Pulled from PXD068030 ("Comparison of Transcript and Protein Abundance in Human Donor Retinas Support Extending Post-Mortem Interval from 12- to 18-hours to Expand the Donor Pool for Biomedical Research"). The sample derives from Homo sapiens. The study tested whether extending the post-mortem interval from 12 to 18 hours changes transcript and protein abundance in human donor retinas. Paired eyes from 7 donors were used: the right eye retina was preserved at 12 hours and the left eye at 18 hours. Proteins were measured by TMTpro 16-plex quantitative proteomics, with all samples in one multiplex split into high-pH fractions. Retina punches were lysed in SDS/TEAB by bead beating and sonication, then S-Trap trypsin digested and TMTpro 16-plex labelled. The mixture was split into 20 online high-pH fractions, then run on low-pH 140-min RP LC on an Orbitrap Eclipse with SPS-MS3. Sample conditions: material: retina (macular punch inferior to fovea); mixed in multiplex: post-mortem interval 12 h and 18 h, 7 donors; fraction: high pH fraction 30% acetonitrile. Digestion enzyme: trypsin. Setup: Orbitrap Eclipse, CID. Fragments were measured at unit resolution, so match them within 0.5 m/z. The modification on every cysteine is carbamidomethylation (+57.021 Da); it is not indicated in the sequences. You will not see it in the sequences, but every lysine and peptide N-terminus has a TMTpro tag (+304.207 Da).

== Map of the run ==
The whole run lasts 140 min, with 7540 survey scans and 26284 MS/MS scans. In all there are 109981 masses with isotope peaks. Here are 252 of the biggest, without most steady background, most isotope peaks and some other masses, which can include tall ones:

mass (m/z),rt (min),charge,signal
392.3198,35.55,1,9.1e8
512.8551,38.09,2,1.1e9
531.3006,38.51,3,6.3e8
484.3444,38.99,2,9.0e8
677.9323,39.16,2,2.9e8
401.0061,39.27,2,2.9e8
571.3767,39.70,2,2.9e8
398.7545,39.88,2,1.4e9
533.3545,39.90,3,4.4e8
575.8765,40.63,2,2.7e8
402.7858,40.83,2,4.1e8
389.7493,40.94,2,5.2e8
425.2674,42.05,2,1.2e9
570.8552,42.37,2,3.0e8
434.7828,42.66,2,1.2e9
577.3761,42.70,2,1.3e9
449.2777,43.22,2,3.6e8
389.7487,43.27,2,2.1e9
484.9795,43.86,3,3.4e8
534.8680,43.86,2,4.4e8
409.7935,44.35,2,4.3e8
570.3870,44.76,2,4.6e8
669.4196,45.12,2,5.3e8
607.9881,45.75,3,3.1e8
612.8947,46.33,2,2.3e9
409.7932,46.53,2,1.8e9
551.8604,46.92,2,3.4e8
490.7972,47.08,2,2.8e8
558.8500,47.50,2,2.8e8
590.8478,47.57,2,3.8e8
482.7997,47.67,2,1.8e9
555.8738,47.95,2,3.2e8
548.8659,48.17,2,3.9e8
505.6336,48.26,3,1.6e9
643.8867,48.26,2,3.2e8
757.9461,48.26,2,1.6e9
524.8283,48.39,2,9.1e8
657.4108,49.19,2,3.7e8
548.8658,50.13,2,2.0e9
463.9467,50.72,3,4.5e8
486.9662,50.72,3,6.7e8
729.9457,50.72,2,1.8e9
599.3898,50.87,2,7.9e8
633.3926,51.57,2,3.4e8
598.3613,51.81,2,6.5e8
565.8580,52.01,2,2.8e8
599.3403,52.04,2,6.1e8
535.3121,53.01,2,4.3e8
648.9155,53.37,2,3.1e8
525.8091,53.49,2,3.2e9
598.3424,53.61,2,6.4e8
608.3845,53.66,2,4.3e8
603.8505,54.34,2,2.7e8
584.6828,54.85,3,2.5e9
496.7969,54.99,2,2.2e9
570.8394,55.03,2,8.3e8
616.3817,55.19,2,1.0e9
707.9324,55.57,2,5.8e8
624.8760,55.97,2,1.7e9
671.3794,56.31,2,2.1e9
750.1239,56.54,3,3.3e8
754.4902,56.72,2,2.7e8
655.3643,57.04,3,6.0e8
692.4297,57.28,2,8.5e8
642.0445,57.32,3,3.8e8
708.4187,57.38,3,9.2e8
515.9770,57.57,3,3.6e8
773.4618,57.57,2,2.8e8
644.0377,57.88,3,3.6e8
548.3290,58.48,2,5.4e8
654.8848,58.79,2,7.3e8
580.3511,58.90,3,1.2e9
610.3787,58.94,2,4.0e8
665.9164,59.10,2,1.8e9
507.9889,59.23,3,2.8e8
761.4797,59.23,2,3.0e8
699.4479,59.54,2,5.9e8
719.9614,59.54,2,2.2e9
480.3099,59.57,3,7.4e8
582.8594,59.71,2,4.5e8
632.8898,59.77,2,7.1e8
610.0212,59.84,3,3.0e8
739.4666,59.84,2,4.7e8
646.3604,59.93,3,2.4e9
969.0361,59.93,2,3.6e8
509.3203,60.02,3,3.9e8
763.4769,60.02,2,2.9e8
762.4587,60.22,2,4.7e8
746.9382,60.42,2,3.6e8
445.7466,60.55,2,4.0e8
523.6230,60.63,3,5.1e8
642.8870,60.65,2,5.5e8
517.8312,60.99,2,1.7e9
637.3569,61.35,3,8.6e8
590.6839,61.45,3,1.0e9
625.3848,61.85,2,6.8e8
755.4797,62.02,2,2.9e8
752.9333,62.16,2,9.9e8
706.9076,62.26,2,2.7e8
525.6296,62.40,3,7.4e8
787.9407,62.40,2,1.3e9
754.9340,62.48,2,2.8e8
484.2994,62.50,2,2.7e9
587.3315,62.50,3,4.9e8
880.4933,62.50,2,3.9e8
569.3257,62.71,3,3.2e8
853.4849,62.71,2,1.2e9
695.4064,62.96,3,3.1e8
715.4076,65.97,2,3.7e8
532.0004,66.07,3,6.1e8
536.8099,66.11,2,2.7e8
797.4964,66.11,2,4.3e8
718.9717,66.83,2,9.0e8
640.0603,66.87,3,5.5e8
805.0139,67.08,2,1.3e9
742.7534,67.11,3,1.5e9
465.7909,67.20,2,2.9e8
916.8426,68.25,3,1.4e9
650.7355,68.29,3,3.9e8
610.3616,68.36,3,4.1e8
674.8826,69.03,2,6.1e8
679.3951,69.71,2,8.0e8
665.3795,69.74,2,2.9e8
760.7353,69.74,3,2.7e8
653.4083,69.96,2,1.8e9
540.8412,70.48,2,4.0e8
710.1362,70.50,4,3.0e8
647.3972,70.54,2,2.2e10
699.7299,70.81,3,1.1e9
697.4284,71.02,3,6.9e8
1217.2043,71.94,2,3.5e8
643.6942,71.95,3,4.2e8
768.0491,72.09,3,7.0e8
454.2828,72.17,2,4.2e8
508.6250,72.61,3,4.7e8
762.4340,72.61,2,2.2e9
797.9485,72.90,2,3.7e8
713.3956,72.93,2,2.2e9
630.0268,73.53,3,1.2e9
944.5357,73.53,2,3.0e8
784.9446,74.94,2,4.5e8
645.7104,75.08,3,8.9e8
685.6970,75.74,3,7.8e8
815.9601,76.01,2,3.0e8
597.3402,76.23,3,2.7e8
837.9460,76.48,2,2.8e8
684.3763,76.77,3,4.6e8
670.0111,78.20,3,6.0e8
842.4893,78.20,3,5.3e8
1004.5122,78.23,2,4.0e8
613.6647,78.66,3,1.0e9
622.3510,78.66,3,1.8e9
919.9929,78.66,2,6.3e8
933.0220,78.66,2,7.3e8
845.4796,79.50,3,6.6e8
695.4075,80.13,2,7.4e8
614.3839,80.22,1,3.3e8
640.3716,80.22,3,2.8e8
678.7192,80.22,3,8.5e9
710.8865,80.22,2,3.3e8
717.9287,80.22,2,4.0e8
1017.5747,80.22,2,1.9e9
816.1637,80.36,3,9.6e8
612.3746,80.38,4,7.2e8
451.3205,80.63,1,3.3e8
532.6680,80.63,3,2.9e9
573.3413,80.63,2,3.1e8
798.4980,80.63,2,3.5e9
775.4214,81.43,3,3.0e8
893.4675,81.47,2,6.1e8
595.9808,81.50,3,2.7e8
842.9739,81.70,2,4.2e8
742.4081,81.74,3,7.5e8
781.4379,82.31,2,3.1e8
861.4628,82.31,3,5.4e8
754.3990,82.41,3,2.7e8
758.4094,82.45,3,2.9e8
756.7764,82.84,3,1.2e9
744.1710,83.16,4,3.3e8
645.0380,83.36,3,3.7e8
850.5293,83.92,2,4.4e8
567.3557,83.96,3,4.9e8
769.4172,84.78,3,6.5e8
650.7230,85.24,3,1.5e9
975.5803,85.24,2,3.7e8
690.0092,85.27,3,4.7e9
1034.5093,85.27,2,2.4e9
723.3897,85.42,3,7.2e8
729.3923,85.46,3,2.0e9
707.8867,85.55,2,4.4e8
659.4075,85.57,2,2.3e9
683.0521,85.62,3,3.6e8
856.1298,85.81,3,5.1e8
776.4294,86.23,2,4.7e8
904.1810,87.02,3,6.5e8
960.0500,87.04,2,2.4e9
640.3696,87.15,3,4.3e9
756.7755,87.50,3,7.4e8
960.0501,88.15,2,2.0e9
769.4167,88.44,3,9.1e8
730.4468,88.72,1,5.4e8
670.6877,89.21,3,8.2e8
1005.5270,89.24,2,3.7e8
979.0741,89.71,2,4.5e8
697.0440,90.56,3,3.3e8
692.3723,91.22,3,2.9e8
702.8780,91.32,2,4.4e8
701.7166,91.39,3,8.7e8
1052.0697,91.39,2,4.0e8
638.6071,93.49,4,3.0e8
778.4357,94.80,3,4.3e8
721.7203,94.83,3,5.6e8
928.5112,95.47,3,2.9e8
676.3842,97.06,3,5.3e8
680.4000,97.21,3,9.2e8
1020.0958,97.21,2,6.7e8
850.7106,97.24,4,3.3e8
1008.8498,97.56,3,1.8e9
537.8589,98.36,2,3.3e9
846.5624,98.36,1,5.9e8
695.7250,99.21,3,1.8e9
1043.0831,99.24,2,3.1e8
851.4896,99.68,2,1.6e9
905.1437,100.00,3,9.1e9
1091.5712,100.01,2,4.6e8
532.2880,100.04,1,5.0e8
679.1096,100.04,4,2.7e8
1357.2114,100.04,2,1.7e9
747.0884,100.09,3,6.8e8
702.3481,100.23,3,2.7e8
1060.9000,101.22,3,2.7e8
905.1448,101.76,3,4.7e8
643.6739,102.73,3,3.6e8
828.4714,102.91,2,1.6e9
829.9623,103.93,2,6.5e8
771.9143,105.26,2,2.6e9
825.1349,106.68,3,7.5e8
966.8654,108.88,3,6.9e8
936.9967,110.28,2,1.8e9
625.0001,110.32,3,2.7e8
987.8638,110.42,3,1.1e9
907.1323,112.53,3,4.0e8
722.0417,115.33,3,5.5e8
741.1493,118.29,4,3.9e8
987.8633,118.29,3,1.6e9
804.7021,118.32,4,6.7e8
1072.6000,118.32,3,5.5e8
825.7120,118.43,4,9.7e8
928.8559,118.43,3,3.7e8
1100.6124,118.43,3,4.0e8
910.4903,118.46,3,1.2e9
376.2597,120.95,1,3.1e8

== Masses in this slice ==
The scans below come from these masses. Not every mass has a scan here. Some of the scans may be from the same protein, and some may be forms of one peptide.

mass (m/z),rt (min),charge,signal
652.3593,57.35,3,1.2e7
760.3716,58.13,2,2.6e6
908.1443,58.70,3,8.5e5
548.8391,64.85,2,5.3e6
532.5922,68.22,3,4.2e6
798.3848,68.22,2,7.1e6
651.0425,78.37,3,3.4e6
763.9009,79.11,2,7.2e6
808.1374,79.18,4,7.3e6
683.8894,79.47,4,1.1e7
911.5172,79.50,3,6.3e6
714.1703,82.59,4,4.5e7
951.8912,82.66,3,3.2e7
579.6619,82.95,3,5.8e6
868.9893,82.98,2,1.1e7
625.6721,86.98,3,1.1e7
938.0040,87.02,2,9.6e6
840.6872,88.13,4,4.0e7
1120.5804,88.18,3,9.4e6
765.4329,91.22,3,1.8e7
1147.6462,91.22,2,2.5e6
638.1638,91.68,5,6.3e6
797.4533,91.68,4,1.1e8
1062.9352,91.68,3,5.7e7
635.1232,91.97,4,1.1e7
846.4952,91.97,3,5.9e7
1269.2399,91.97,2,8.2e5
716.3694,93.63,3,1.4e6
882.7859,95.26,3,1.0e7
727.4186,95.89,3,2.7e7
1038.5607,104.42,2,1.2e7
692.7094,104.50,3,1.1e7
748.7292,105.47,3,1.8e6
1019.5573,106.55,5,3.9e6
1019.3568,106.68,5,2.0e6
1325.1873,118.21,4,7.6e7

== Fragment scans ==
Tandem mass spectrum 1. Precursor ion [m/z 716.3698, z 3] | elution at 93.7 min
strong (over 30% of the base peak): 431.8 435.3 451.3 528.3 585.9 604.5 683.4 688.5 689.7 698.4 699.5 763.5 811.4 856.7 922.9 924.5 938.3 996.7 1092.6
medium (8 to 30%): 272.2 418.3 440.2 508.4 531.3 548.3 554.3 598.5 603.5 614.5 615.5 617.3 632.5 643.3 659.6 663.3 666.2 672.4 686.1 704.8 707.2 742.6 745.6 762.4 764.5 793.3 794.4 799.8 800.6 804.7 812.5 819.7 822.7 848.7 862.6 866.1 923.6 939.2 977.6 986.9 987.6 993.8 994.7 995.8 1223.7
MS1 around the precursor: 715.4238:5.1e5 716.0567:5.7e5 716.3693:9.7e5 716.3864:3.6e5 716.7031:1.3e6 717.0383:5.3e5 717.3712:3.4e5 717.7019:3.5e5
Peptide call: ILTMVDDMLQENHQR
Match confidence: 99%
Alternative assignments: n/a
Ions assigned: b1 (418.3); y3 (440.2); y8(2+) (528.3); b2 (531.3); y4 (554.3); y9(2+) (585.9); b8-H2O(2+) (603.5); a3 (604.5); b3-H2O (614.5); b3 (632.5); y10(2+) (643.3); y5 (683.4); b4 (763.5); b4+i (764.5); y6-NH3 (794.4); y6 (811.4); y6+i (812.5); b5 (862.6); b13(2+) (922.9); y7 (924.5); b6 (977.6); b7 (1092.6); b8 (1223.7)

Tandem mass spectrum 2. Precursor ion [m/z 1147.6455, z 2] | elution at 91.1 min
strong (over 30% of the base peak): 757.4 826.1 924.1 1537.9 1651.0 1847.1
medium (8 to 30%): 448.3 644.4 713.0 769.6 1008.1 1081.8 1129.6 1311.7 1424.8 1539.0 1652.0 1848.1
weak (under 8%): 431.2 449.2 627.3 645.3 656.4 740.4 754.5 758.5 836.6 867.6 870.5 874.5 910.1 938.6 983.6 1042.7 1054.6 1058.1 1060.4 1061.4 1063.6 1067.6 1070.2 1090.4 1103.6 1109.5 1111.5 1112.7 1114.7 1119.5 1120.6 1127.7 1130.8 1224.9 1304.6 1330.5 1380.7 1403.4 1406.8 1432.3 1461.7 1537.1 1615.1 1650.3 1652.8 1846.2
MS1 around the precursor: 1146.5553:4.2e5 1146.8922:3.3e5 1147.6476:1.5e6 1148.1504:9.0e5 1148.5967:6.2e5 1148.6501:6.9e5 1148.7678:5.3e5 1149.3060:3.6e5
Peptide call: HIAQLAGNSDLILPVPAFN
Match confidence: 99%
Alternative assignments: n/a
Ions assigned: y4-NH3 (431.2); y4 (448.3); y4+i (449.2); y6-NH3 (627.3); y6 (644.4); y6+i (645.3); b11(2+) (713.0); y7-NH3 (740.4); b4 (754.5); y7 (757.4); y7+i (758.5); b12(2+) (769.6); b13(2+) (826.1); b5 (867.6); y8 (870.5); b15(2+) (924.1); b6 (938.6); y9 (983.6); b17(2+) (1008.1); a8 or b18(2+) (1081.8); b10 (1311.7); b11-H2O (1406.8); b11 (1424.8); b12 (1537.9); b12+i (1539.0); b13 (1651.0); b13+i (1652.0); b15 (1847.1); b15+i (1848.1)

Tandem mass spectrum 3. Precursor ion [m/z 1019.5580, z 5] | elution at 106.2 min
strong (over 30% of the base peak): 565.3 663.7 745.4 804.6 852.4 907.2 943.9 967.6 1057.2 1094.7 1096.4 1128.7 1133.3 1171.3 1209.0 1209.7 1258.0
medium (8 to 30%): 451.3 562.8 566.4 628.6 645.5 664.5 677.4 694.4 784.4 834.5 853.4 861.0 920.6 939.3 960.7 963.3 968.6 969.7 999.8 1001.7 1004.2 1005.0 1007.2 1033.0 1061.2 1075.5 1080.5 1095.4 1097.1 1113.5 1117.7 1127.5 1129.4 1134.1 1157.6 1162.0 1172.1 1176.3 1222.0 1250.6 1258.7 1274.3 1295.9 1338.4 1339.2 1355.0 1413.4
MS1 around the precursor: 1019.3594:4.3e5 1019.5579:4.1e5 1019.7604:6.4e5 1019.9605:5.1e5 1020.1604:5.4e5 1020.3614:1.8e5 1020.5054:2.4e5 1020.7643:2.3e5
Peptide call: AVDHINSTIAPALISSGLSVVEQEKLDNLM[+15.9949]LELDGTENK isolated at M+1
Match confidence: 95%
Alternative assignments: n/a
Ions assigned: y1 (451.3); y2 (565.3); y2+i (566.4); b9(2+) (628.6); y3-NH3 (677.4); y3 (694.4); b13(2+) (804.6); y5-H2O (834.5); y5 (852.4); y5+i (853.4); b14(2+) (861.0); y6 (967.6); y6+i (968.6); b18(2+) (1033.0); b25(3+) (1057.2); y7 (1080.5); b26(3+) (1094.7); b27(3+) (1133.3); b28(3+) (1171.3); b29(3+) (1209.0); y8 (1209.7); b30(3+) (1258.0)

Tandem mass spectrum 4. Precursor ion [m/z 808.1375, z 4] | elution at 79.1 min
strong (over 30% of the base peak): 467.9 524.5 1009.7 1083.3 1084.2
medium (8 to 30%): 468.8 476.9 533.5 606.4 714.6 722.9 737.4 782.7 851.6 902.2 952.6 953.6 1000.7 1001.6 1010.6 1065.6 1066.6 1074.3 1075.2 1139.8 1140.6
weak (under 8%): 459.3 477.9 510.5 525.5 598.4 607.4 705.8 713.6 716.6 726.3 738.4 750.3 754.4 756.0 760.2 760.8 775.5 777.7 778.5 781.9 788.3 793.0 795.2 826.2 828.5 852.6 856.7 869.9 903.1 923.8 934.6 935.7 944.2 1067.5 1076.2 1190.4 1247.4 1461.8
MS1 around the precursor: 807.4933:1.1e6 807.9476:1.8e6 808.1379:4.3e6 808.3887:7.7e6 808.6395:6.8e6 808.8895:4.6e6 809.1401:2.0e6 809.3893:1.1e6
Peptide call: STLMNTLFNTTFETEEASHHEACVR
Match confidence: 90%
Alternative assignments: n/a
Ions assigned: b6(2+) (476.9); y10(2+) (598.4); b3 (606.4); b3+i (607.4); y12(2+) (713.6); b10(2+) (714.6); b4 (737.4); b4+i (738.4); b5 or y14(2+) (851.6); y15(2+) (902.2); b6-H2O (934.6); b6-H2O+i (935.7); y16(2+) or b6 (952.6); y17-H2O(2+) (1000.7); y17(2+) (1009.7); b7 (1065.6); y9 (1066.6); y9+i (1067.5); y18(2+) (1083.3); y19(2+) (1139.8); y20(2+) (1190.4)

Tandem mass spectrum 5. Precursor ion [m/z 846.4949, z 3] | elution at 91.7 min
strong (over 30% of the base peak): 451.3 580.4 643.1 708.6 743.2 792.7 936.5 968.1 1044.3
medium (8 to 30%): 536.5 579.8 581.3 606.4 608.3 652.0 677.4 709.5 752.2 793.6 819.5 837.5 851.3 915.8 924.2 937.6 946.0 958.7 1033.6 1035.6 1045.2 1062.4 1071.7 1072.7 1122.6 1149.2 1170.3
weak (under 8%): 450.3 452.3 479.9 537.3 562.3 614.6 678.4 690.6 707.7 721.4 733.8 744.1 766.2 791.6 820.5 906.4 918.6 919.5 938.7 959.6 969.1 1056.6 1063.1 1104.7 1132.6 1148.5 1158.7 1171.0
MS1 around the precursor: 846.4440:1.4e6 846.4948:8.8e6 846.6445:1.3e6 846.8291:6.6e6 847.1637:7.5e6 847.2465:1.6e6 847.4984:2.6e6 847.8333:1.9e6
Peptide call: STIAPALISSGLSVVEQEK
Match confidence: 99%
Alternative assignments: n/a
Ions assigned: y1 (451.3); y1+i (452.3); b9(2+) (579.8); y2 (580.4); y2+i (581.3); b3 (606.4); b11-H2O(2+) (643.1); b11(2+) (652.0); b4 (677.4); b4+i (678.4); b12(2+) (708.6); b13-H2O(2+) (743.2); b13(2+) (752.2); b14-H2O(2+) (792.7); y4-H2O (819.5); y4 (837.5); b15(2+) (851.3); b16(2+) (915.8); y5-H2O (918.6); y5-NH3 (919.5); y5 (936.5); y5+i (937.6); b7 (958.7); b7+i (959.6); y6 (1035.6); b18(2+) (1044.3); b8 (1071.7); b8+i (1072.7); y7-H2O (1104.7); y7 (1122.6); b9 (1158.7)

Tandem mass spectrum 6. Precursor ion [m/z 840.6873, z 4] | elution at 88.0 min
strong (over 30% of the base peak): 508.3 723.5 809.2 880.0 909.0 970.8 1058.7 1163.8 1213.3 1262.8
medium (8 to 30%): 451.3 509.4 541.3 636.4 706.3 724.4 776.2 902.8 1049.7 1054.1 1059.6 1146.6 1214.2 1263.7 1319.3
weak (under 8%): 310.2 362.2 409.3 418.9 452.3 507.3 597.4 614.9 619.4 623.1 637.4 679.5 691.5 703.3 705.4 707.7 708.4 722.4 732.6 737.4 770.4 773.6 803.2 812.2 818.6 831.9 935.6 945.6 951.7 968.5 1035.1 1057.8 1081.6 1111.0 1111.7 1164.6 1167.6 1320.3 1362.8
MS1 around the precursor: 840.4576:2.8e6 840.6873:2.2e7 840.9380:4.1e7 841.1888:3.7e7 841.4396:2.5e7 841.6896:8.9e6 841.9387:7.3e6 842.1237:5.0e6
Peptide call: SAVEYNIFEGMECHGSPLVVISQGK
Match confidence: 99%
Alternative assignments: n/a
Ions assigned: y4(2+) (362.2); y1 (451.3); y1+i (452.3); y2 (508.3); y2+i (509.4); b7(2+) (541.3); y3-NH3 (619.4); y9(2+) (623.1); y3 (636.4); y3+i (637.4); b4 (691.5); y4-NH3 (706.3); y4 (723.5); y4+i (724.4); b13-H2O(2+) (909.0); y6 (935.6); b6 (968.5); b16-H2O(2+) (1049.7); b16(2+) (1058.7); b7 (1081.6); b18(2+) (1163.8); b19(2+) (1213.3); b20(2+) (1262.8); b21(2+) (1319.3); b22(2+) (1362.8)

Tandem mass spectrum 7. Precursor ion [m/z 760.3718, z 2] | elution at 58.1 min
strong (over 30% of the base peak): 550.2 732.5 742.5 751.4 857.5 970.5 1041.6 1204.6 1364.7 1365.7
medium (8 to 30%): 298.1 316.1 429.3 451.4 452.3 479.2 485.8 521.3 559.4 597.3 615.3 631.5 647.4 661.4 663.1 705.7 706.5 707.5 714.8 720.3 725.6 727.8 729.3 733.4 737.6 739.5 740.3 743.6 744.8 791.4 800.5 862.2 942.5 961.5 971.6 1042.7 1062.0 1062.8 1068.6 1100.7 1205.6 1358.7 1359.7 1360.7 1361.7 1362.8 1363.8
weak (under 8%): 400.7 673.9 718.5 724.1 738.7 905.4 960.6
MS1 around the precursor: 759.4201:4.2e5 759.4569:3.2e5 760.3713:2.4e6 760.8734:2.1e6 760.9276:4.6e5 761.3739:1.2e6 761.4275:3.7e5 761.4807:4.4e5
Peptide call: FYNAGLAYCH
Match confidence: 99%
Alternative assignments: n/a
Ions assigned: y2-H2O (298.1); y2 (316.1); b1 (452.3); y3 (479.2); y4 (550.2); b2-H2O (597.3); b2 (615.3); y6 (720.3); b3 (729.3); parent-H2O(2+) (751.4); y7 (791.4); b4 (800.5); b5 (857.5); y8 (905.4); b6 (970.5); b6+i (971.6); b7 (1041.6); b7+i (1042.7); y9 (1068.6); b8 (1204.6); b8+i (1205.6); b9 (1364.7); b9+i (1365.7)

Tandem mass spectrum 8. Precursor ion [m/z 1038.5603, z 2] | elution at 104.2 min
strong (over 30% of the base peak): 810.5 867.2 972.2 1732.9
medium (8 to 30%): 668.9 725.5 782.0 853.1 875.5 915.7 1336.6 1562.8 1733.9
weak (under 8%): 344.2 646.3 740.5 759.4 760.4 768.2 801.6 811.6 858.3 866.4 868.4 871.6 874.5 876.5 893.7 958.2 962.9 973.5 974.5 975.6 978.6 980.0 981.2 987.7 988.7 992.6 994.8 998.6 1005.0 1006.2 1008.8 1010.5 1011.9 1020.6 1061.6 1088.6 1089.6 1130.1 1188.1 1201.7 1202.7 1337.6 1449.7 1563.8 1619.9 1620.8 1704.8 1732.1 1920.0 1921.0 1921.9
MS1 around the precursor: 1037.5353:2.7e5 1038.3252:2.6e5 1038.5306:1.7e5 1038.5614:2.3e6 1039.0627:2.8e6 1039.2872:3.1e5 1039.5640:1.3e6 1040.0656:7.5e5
Peptide call: RLWDVSCDLLGLPID
Match confidence: 99%
Alternative assignments: n/a
Ions assigned: y3 (344.2); b8(2+) (668.9); b9(2+) (725.5); y7 (740.5); b3 (760.4); b10(2+) (782.0); b11(2+) (810.5); b12(2+) (867.2); b4 (875.5); b4+i (876.5); b13(2+) (915.7); b14(2+) (972.2); b5 (974.5); b5+i (975.6); y11 (1201.7); y11+i (1202.7); b8 (1336.6); b8+i (1337.6); b9 (1449.7); b10 (1562.8); b10+i (1563.8); b11 (1619.9); b11+i (1620.8); b12 (1732.9); b12+i (1733.9)

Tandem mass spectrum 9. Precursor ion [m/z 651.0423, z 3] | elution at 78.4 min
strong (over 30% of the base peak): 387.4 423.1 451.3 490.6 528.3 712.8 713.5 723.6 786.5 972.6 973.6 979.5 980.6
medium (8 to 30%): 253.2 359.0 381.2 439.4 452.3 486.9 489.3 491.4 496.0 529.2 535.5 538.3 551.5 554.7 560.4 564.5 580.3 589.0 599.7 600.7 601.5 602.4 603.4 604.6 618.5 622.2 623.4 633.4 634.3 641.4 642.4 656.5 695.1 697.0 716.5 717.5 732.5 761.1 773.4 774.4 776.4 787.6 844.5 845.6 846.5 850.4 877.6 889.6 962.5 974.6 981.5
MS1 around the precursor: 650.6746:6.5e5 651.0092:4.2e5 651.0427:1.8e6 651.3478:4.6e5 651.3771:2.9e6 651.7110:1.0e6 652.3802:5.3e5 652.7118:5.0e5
Peptide call: QGILGAQPQLIFQPH
Match confidence: 99%
Alternative assignments: n/a
Ions assigned: y2 (253.2); y3 (381.2); b5(2+) (387.4); b7(2+) (486.9); y8(2+) (490.6); y4 (528.3); b8(2+) (535.5); b3 (603.4); y11(2+) (618.5); y5 (641.4); b11(2+) (712.8); b4 (716.5); b5 (773.4); b6 (844.5); b14-H2O(2+) (889.6); b7 (972.6); y8 (979.5)

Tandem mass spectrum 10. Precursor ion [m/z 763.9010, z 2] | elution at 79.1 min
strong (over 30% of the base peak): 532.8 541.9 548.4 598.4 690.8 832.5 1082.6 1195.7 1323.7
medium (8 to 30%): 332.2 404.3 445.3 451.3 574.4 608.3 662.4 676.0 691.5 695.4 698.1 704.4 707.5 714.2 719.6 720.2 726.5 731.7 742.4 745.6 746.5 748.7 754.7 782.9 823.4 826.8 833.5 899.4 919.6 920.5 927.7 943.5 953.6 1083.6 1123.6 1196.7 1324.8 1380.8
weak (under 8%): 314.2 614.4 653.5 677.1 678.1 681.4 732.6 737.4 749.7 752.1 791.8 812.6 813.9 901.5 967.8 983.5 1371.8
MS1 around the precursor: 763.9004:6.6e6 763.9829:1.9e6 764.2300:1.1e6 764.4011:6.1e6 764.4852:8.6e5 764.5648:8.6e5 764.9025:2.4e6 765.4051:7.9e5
Peptide call: VNWQSYLQGQ
Match confidence: 99%
Alternative assignments: n/a
Ions assigned: y3-H2O (314.2); y3 (332.2); b1 (404.3); y4 (445.3); y5 (608.3); y6 (695.4); b3 (704.4); parent-H2O(2+) (754.7); y7 (823.4); b4 (832.5); b4+i (833.5); b5-H2O (901.5); b5 (919.6); b5+i (920.5); b6 (1082.6); b6+i (1083.6); y9 (1123.6); b7 (1195.7); b7+i (1196.7); b8 (1323.7); b8+i (1324.8); b9 (1380.8)

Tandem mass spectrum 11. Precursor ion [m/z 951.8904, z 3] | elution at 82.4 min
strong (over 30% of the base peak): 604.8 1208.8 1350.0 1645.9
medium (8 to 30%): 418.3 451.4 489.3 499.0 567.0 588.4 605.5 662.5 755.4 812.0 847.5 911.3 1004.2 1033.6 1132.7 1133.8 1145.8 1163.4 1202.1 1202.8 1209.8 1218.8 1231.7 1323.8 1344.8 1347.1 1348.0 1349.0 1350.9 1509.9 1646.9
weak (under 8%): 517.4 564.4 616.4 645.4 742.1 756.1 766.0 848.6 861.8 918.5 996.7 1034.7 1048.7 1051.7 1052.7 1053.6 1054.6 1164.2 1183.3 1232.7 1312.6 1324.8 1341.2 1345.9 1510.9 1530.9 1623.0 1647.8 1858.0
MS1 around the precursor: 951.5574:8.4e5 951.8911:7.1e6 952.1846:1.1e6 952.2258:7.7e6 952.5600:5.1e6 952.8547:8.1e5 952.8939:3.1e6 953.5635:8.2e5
Peptide call: IAVGSDADVVIWDPDKLK
Match confidence: 99%
Alternative assignments: n/a
Ions assigned: b1 (418.3); y1 (451.4); b2 (489.3); y3(2+) (499.0); b8(2+) (517.4); y2 (564.4); b9(2+) (567.0); b3 (588.4); y5(2+) (604.8); b10(2+) (616.4); b4 (645.4); y6(2+) (662.5); b12(2+) (766.0); y8(2+) (812.0); b6 (847.5); b6+i (848.6); y9(2+) (861.8); y10(2+) (911.3); b7 (918.5); y3 (996.7); y12(2+) (1004.2); b8 (1033.6); b8+i (1034.7); y13-H2O(2+) (1052.7); b9 (1132.7); y15(2+) (1133.8); b16(2+) (1145.8); y16(2+) (1183.3); b17(2+) (1202.1); y5 (1208.8); y5+i (1209.8); y17(2+) (1218.8); b10 (1231.7); b10+i (1232.7); y6 (1323.8); y6+i (1324.8); b11 (1344.8); b11+i (1345.9); y7 (1509.9); y7+i (1510.9); b12 (1530.9); y8 (1623.0); b13 (1645.9); b13+i (1646.9); b15 (1858.0)

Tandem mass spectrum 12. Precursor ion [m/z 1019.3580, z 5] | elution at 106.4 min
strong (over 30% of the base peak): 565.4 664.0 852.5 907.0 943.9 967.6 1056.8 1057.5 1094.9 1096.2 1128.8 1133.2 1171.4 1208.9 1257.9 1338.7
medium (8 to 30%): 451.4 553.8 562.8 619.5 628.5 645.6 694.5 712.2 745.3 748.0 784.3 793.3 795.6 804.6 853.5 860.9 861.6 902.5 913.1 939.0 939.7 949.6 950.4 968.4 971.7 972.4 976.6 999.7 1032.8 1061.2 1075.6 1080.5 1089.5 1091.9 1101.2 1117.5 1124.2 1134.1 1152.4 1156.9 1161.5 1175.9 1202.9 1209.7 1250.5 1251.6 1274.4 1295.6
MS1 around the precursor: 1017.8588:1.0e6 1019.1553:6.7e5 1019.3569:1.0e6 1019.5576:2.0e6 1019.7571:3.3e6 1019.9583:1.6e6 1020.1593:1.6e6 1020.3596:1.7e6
Peptide call: AVDHINSTIAPALISSGLSVVEQEKLDNLM[+15.9949]LELDGTENK
Match confidence: 99%
Alternative assignments: n/a
Ions assigned: y1 (451.4); y2 (565.4); b9(2+) (628.5); b10(2+) (664.0); y3 (694.5); b12(2+) (748.0); y4 (795.6); b13(2+) (804.6); y5 (852.5); y5+i (853.5); y6-H2O (949.6); y6 (967.6); y6+i (968.4); b17(2+) (976.6); y7 (1080.5); b26(3+) (1094.9); y24(3+) (1096.2); b27(3+) (1133.2); b28(3+) (1171.4); b21(2+) (1175.9); b29(3+) (1208.9); y8 (1209.7); b30(3+) (1257.9); b32(3+) (1338.7)

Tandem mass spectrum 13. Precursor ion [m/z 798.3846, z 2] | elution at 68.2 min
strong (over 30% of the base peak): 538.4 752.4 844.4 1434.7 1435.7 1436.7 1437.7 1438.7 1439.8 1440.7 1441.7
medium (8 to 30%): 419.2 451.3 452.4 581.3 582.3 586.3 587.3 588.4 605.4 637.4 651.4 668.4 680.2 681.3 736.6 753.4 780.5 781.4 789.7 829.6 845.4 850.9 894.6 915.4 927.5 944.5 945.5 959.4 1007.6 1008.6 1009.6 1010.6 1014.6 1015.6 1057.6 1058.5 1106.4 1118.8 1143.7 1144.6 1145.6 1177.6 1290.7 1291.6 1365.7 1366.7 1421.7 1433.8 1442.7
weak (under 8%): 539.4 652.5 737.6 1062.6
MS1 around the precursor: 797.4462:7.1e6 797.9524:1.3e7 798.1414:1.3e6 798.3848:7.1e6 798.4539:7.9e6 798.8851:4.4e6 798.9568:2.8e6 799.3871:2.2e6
Peptide call: NAFDYFNNMR
Match confidence: 99%
Alternative assignments: n/a
Ions assigned: b1 (419.2); b3 (637.4); y5 (681.3); b4 (752.4); b4+i (753.4); parent-H2O(2+) (789.7); y6 (844.4); y6+i (845.4); b5 (915.4); y7 (959.4); b6 (1062.6); y8 (1106.4); y9 (1177.6); b8 (1290.7); b8+i (1291.6); b9 (1421.7)

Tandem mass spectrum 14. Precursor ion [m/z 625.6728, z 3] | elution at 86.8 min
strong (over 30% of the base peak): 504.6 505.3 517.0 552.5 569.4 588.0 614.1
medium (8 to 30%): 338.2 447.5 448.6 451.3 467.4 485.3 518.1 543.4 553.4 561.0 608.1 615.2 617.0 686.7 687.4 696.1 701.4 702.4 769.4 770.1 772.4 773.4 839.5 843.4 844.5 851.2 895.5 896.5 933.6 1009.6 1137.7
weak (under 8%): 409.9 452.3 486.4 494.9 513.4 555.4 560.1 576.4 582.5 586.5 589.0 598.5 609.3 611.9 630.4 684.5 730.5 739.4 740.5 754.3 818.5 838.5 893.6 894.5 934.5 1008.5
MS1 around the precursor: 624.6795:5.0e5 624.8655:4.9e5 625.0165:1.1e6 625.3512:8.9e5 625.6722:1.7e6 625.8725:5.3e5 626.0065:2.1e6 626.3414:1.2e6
Peptide call: IVIGMDVAASEFYR
Match confidence: 99%
Alternative assignments: n/a
Ions assigned: y2 (338.2); y3 (485.3); y3+i (486.4); b7(2+) (517.0); b8-H2O(2+) (543.4); b8(2+) (552.5); b9(2+) (588.0); b3 (630.4); b11(2+) (696.1); y5 (701.4); y5+i (702.4); y6-H2O (754.3); b12(2+) (769.4); y6 (772.4); y6+i (773.4); b5 (818.5); y7 (843.4); y7+i (844.5); b13(2+) (851.2); b6 (933.6); b6+i (934.5)

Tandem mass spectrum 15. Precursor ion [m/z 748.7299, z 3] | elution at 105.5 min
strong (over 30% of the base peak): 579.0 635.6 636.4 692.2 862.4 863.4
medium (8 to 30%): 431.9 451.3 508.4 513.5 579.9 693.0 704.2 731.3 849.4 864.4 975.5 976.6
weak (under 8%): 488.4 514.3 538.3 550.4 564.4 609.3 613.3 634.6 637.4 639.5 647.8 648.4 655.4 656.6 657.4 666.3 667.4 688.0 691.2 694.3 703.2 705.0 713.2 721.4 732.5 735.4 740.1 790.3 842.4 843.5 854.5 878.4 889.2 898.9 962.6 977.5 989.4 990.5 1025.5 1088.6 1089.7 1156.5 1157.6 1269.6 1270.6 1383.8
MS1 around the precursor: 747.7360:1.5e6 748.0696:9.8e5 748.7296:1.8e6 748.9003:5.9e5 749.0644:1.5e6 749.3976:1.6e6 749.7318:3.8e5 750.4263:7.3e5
Peptide call: LAMQ[+0.9840]EFMILPVGAESFR
Match confidence: 90%
Alternative assignments: n/a
Ions assigned: y8(2+) (431.9); y9(2+) (488.4); b6(2+) (513.5); y4 (538.3); b7(2+) (579.0); y5 (609.3); b8(2+) (635.6); y6-H2O (648.4); y6 (666.3); b9(2+) (692.2); b4-H2O or b10-H2O(2+) (731.3); y8 (862.4); y9 (975.5); b6 (1025.5); y10 (1088.6); y10+i (1089.7); b7 (1156.5); b8 (1269.6)

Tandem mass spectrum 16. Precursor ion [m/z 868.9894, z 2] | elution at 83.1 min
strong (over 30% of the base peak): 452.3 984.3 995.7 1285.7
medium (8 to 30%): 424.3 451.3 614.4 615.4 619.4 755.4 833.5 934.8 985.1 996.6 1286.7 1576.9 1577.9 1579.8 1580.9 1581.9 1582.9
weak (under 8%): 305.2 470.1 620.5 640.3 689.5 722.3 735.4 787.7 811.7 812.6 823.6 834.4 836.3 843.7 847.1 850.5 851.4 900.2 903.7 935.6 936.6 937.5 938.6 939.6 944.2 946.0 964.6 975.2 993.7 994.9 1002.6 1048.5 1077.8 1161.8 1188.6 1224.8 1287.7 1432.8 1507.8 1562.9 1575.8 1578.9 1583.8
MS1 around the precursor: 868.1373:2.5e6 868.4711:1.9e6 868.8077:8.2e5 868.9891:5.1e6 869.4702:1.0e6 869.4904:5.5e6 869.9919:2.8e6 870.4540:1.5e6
Peptide call: FPGEVTLLCGIAR
Match confidence: 99%
Alternative assignments: n/a
Ions assigned: a1 (424.3); b1 (452.3); y6 (689.5); b4 (735.4); y8 (903.7); b6 (935.6); b6+i (936.6); y9 (1002.6); b7 (1048.5); b8 (1161.8); y11 (1188.6); y12 (1285.7); y12+i (1286.7); b12 (1562.9)

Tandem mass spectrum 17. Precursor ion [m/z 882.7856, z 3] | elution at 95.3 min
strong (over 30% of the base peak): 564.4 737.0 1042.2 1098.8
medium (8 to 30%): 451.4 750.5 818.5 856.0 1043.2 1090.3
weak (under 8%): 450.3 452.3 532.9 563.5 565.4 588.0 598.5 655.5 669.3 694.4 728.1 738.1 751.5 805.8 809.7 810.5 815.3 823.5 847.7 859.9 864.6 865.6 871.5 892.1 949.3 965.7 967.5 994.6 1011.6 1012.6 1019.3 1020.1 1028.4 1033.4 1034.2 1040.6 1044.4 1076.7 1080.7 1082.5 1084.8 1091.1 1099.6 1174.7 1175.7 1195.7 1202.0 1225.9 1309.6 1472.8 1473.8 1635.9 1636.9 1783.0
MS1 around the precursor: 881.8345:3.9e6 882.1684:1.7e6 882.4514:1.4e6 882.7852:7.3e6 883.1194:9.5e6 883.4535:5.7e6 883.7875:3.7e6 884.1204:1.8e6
Peptide call: ELM[+15.9949]EGSDLNYYFNWIK
Match confidence: 99%
Alternative assignments: n/a
Ions assigned: y1 (451.4); y1+i (452.3); y2 (564.4); y2+i (565.4); b8(2+) (598.5); b9(2+) (655.5); b3 (694.4); b10-H2O(2+) (728.1); b10(2+) (737.0); y3 (750.5); y3+i (751.5); b11(2+) (818.5); y4 (864.6); y4+i (865.6); b6 (967.5); y5 (1011.6); y5+i (1012.6); b14(2+) (1042.2); b7 (1082.5); b15(2+) (1098.8); y6 (1174.7); y6+i (1175.7); b8 (1195.7); b9 (1309.6); b10 (1472.8); b10+i (1473.8)

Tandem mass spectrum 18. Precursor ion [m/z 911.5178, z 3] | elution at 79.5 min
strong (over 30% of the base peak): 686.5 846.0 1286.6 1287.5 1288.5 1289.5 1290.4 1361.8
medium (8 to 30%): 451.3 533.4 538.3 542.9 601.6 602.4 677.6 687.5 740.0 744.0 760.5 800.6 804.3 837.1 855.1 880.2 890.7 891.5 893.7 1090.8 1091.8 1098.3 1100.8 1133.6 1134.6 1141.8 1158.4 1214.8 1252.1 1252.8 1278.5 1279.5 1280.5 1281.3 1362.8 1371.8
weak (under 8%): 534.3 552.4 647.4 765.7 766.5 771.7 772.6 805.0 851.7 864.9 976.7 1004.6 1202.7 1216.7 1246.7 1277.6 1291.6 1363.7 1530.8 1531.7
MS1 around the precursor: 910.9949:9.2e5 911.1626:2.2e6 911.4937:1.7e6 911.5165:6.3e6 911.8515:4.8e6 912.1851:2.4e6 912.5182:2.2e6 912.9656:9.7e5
Peptide call: LDNLMLELDGTENKSK
Match confidence: 99%
Alternative assignments: n/a
Ions assigned: y1 (451.3); b2 (533.4); b2+i (534.3); y2 (538.3); y4(2+) (542.9); b3 (647.4); y7(2+) (686.5); y8(2+) (744.0); b4 or b11(2+) (760.5); y15(3+) (772.6); y9(2+) (800.6); y10(2+) (864.9); b5 (891.5); a6 (976.7); b6 (1004.6); b14(2+) (1098.3); y14(2+) (1100.8); b7 (1133.6); b7+i (1134.6); b15(2+) (1141.8); y15(2+) (1158.4); b8 (1246.7); b9 (1361.8); b9+i (1362.8); y7 (1371.8)

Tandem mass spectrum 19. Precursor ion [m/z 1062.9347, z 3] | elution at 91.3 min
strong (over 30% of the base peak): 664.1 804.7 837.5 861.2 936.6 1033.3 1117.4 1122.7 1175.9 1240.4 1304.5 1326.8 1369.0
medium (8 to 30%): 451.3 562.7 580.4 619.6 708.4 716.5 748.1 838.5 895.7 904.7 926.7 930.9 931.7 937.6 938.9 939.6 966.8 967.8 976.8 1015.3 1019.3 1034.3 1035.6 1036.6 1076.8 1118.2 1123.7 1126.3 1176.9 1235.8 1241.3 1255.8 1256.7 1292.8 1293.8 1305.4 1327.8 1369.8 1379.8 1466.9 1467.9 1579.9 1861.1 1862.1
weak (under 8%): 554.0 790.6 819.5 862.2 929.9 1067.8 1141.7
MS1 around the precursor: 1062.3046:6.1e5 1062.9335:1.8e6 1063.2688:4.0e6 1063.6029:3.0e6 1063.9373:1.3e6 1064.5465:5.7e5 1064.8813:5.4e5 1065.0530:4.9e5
Relative to scan 5, this peptide measures about 649.32 Da heavier. The peaks in common include that scan's y1, y2, y4, y5, y6 and y7. Moved by the same mass, divided by the ion's charge: scan 5's b3 to 1255.8 (b9 here), b4 to 1326.8 (b10 here), b9(2+) to 904.7 (b15(2+) here), b11(2+) to 976.8 (b17(2+) here), b12(2+) to 1033.3 (b18(2+) here).
Peptide call: AVDHINSTIAPALISSGLSVVEQEK
Match confidence: 99%
Alternative assignments: n/a
Ions assigned: y1 (451.3); y2 (580.4); b10(2+) (664.1); y3 (708.4); b12(2+) (748.1); y12(2+) (790.6); b13(2+) (804.7); y4-H2O (819.5); y4 (837.5); y4+i (838.5); b14(2+) (861.2); b15-H2O(2+) (895.7); b15(2+) (904.7); y15(2+) (930.9); y5 (936.6); y5+i (937.6); y16(2+) (966.8); b17(2+) (976.8); b18(2+) (1033.3); y6 (1035.6); y6+i (1036.6); b19-H2O(2+) (1067.8); b19(2+) (1076.8); y19(2+) (1117.4); y7 (1122.7); y7+i (1123.7); b20(2+) (1126.3); b21(2+) (1175.9); y8 (1235.8); b22(2+) (1240.4); b9 (1255.8); b9+i (1256.7); y9 (1292.8); y9+i (1293.8); b23(2+) (1304.5); b10 (1326.8); b10+i (1327.8); b24(2+) (1369.0); y10 (1379.8); y11 (1466.9); y11+i (1467.9); y12 (1579.9); y15 (1861.1); y15+i (1862.1)

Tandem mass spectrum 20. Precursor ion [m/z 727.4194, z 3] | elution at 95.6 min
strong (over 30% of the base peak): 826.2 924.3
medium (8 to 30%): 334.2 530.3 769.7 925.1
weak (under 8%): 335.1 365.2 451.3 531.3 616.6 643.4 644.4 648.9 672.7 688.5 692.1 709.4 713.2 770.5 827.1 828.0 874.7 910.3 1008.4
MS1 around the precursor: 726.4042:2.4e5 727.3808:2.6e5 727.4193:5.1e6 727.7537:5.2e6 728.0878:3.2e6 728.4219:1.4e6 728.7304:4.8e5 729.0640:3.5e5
Against scan 2, the neutral mass is about 114.04 Da lighter. The peaks in common include scan 2's b11(2+), b12(2+), b13(2+) and b15(2+). Moved by the same mass: scan 2's y4 to 334.2 (y3 here), y6 to 530.3 (y5 here), y7 to 643.4 (y6 here).
Peptide call: HIAQLAGNSDLILPVPAF
Match confidence: 90%
Alternative assignments: n/a
Ions assigned: y3 (334.2); y5 (530.3); y5+i (531.3); y6 (643.4); y6+i (644.4); b11(2+) (713.2); b12(2+) (769.7); b13(2+) (826.2); b15(2+) (924.3)

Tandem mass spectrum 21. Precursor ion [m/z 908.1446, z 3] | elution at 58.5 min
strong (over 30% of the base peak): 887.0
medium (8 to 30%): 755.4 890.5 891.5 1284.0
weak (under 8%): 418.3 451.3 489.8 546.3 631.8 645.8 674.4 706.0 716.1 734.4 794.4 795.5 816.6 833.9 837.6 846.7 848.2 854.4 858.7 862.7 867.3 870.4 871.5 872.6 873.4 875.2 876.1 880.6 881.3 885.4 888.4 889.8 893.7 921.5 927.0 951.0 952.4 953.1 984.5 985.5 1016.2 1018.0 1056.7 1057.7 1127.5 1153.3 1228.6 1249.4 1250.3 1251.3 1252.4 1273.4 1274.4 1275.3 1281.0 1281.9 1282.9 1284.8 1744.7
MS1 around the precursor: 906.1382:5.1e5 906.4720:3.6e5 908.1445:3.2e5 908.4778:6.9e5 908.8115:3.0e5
Peptide call: LQKPSQGM[+15.9949]TAADDFFQGTR
Match confidence: 99%
Alternative assignments: n/a
Ions assigned: b1 (418.3); b3(2+) (489.8); y6 (755.4); y7 (870.4); y7+i (871.5); b12(2+) (927.0); b13(2+) (984.5); y10 (1127.5); y18(2+) (1153.3); y11 (1228.6); y16 (1744.7)

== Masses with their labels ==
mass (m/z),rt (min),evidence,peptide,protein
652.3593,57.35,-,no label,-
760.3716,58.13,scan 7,FYNAGLAYCH,RDH11
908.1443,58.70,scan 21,LQKPSQGM[+15.9949]TAADDFFQGTR,CRMP1
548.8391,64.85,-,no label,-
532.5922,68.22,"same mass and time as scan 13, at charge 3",NAFDYFNNMR,WDR44
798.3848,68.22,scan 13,NAFDYFNNMR,WDR44
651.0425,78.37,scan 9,QGILGAQPQLIFQPH,CCAR2
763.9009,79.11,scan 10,VNWQSYLQGQ,ATP6V1H
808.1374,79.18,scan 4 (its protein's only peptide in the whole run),STLMNTLFNTTFETEEASHHEACVR,SEPTIN8 (rests on one peptide)
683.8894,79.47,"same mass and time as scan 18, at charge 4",LDNLMLELDGTENKSK,ENO2
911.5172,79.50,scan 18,LDNLMLELDGTENKSK,ENO2
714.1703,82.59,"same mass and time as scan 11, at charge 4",IAVGSDADVVIWDPDKLK,CRMP1
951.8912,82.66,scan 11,IAVGSDADVVIWDPDKLK,CRMP1
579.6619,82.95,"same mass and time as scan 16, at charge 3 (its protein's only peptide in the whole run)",FPGEVTLLCGIAR,TTC8 (rests on one peptide)
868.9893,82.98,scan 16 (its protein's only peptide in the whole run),FPGEVTLLCGIAR,TTC8 (rests on one peptide)
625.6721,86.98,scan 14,IVIGMDVAASEFYR,ENO2
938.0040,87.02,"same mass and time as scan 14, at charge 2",IVIGMDVAASEFYR,ENO2
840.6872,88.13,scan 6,SAVEYNIFEGMECHGSPLVVISQGK,CRMP1
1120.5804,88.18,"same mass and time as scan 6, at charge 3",SAVEYNIFEGMECHGSPLVVISQGK,CRMP1
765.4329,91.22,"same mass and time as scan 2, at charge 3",HIAQLAGNSDLILPVPAFN,ENO2
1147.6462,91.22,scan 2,HIAQLAGNSDLILPVPAFN,ENO2
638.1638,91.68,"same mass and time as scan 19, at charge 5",AVDHINSTIAPALISSGLSVVEQEK,ENO2
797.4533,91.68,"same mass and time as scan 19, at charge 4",AVDHINSTIAPALISSGLSVVEQEK,ENO2
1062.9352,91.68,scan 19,AVDHINSTIAPALISSGLSVVEQEK,ENO2
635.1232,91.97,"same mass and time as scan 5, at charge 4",STIAPALISSGLSVVEQEK,ENO2
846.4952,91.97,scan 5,STIAPALISSGLSVVEQEK,ENO2
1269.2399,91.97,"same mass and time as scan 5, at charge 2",STIAPALISSGLSVVEQEK,ENO2
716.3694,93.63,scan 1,ILTMVDDMLQENHQR,ATP6V1H
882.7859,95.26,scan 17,ELM[+15.9949]EGSDLNYYFNWIK,ATP6V1H
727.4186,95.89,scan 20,HIAQLAGNSDLILPVPAF,ENO2
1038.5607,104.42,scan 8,RLWDVSCDLLGLPID,RDH11
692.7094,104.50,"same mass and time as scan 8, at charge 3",RLWDVSCDLLGLPID,RDH11
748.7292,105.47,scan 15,LAMQ[+0.9840]EFMILPVGAESFR,ENO2
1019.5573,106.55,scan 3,AVDHINSTIAPALISSGLSVVEQEKLDNLM[+15.9949]LELDGTENK isolated at M+1,ENO2
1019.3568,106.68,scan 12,AVDHINSTIAPALISSGLSVVEQEKLDNLM[+15.9949]LELDGTENK,ENO2
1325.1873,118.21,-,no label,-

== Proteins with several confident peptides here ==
- Scans 1, 10 and 17: 3 peptides of V-type proton ATPase subunit H (ATP6V1H, Q9UI12). These scans cover residues 31-40, 93-107 and 154-169 of its 483 residues.
- Scans 2, 3, 5, 12, 14, 15, 18, 19 and 20: 8 peptides of Gamma-enolase (ENO2, P09104). These scans cover residues 65-105, 133-151, 163-179 and 240-253 of its 434 residues.
- Scans 6, 11 and 21: 3 peptides of Dihydropyrimidinase-related protein 1 (CRMP1, Q14194). These scans cover residues 76-94, 401-418 and 427-451 of its 572 residues.
- Scans 7 and 8: 2 peptides of Retinol dehydrogenase 11 (RDH11, Q8TC12). These scans cover residues 195-204 and 304-318 of its 318 residues.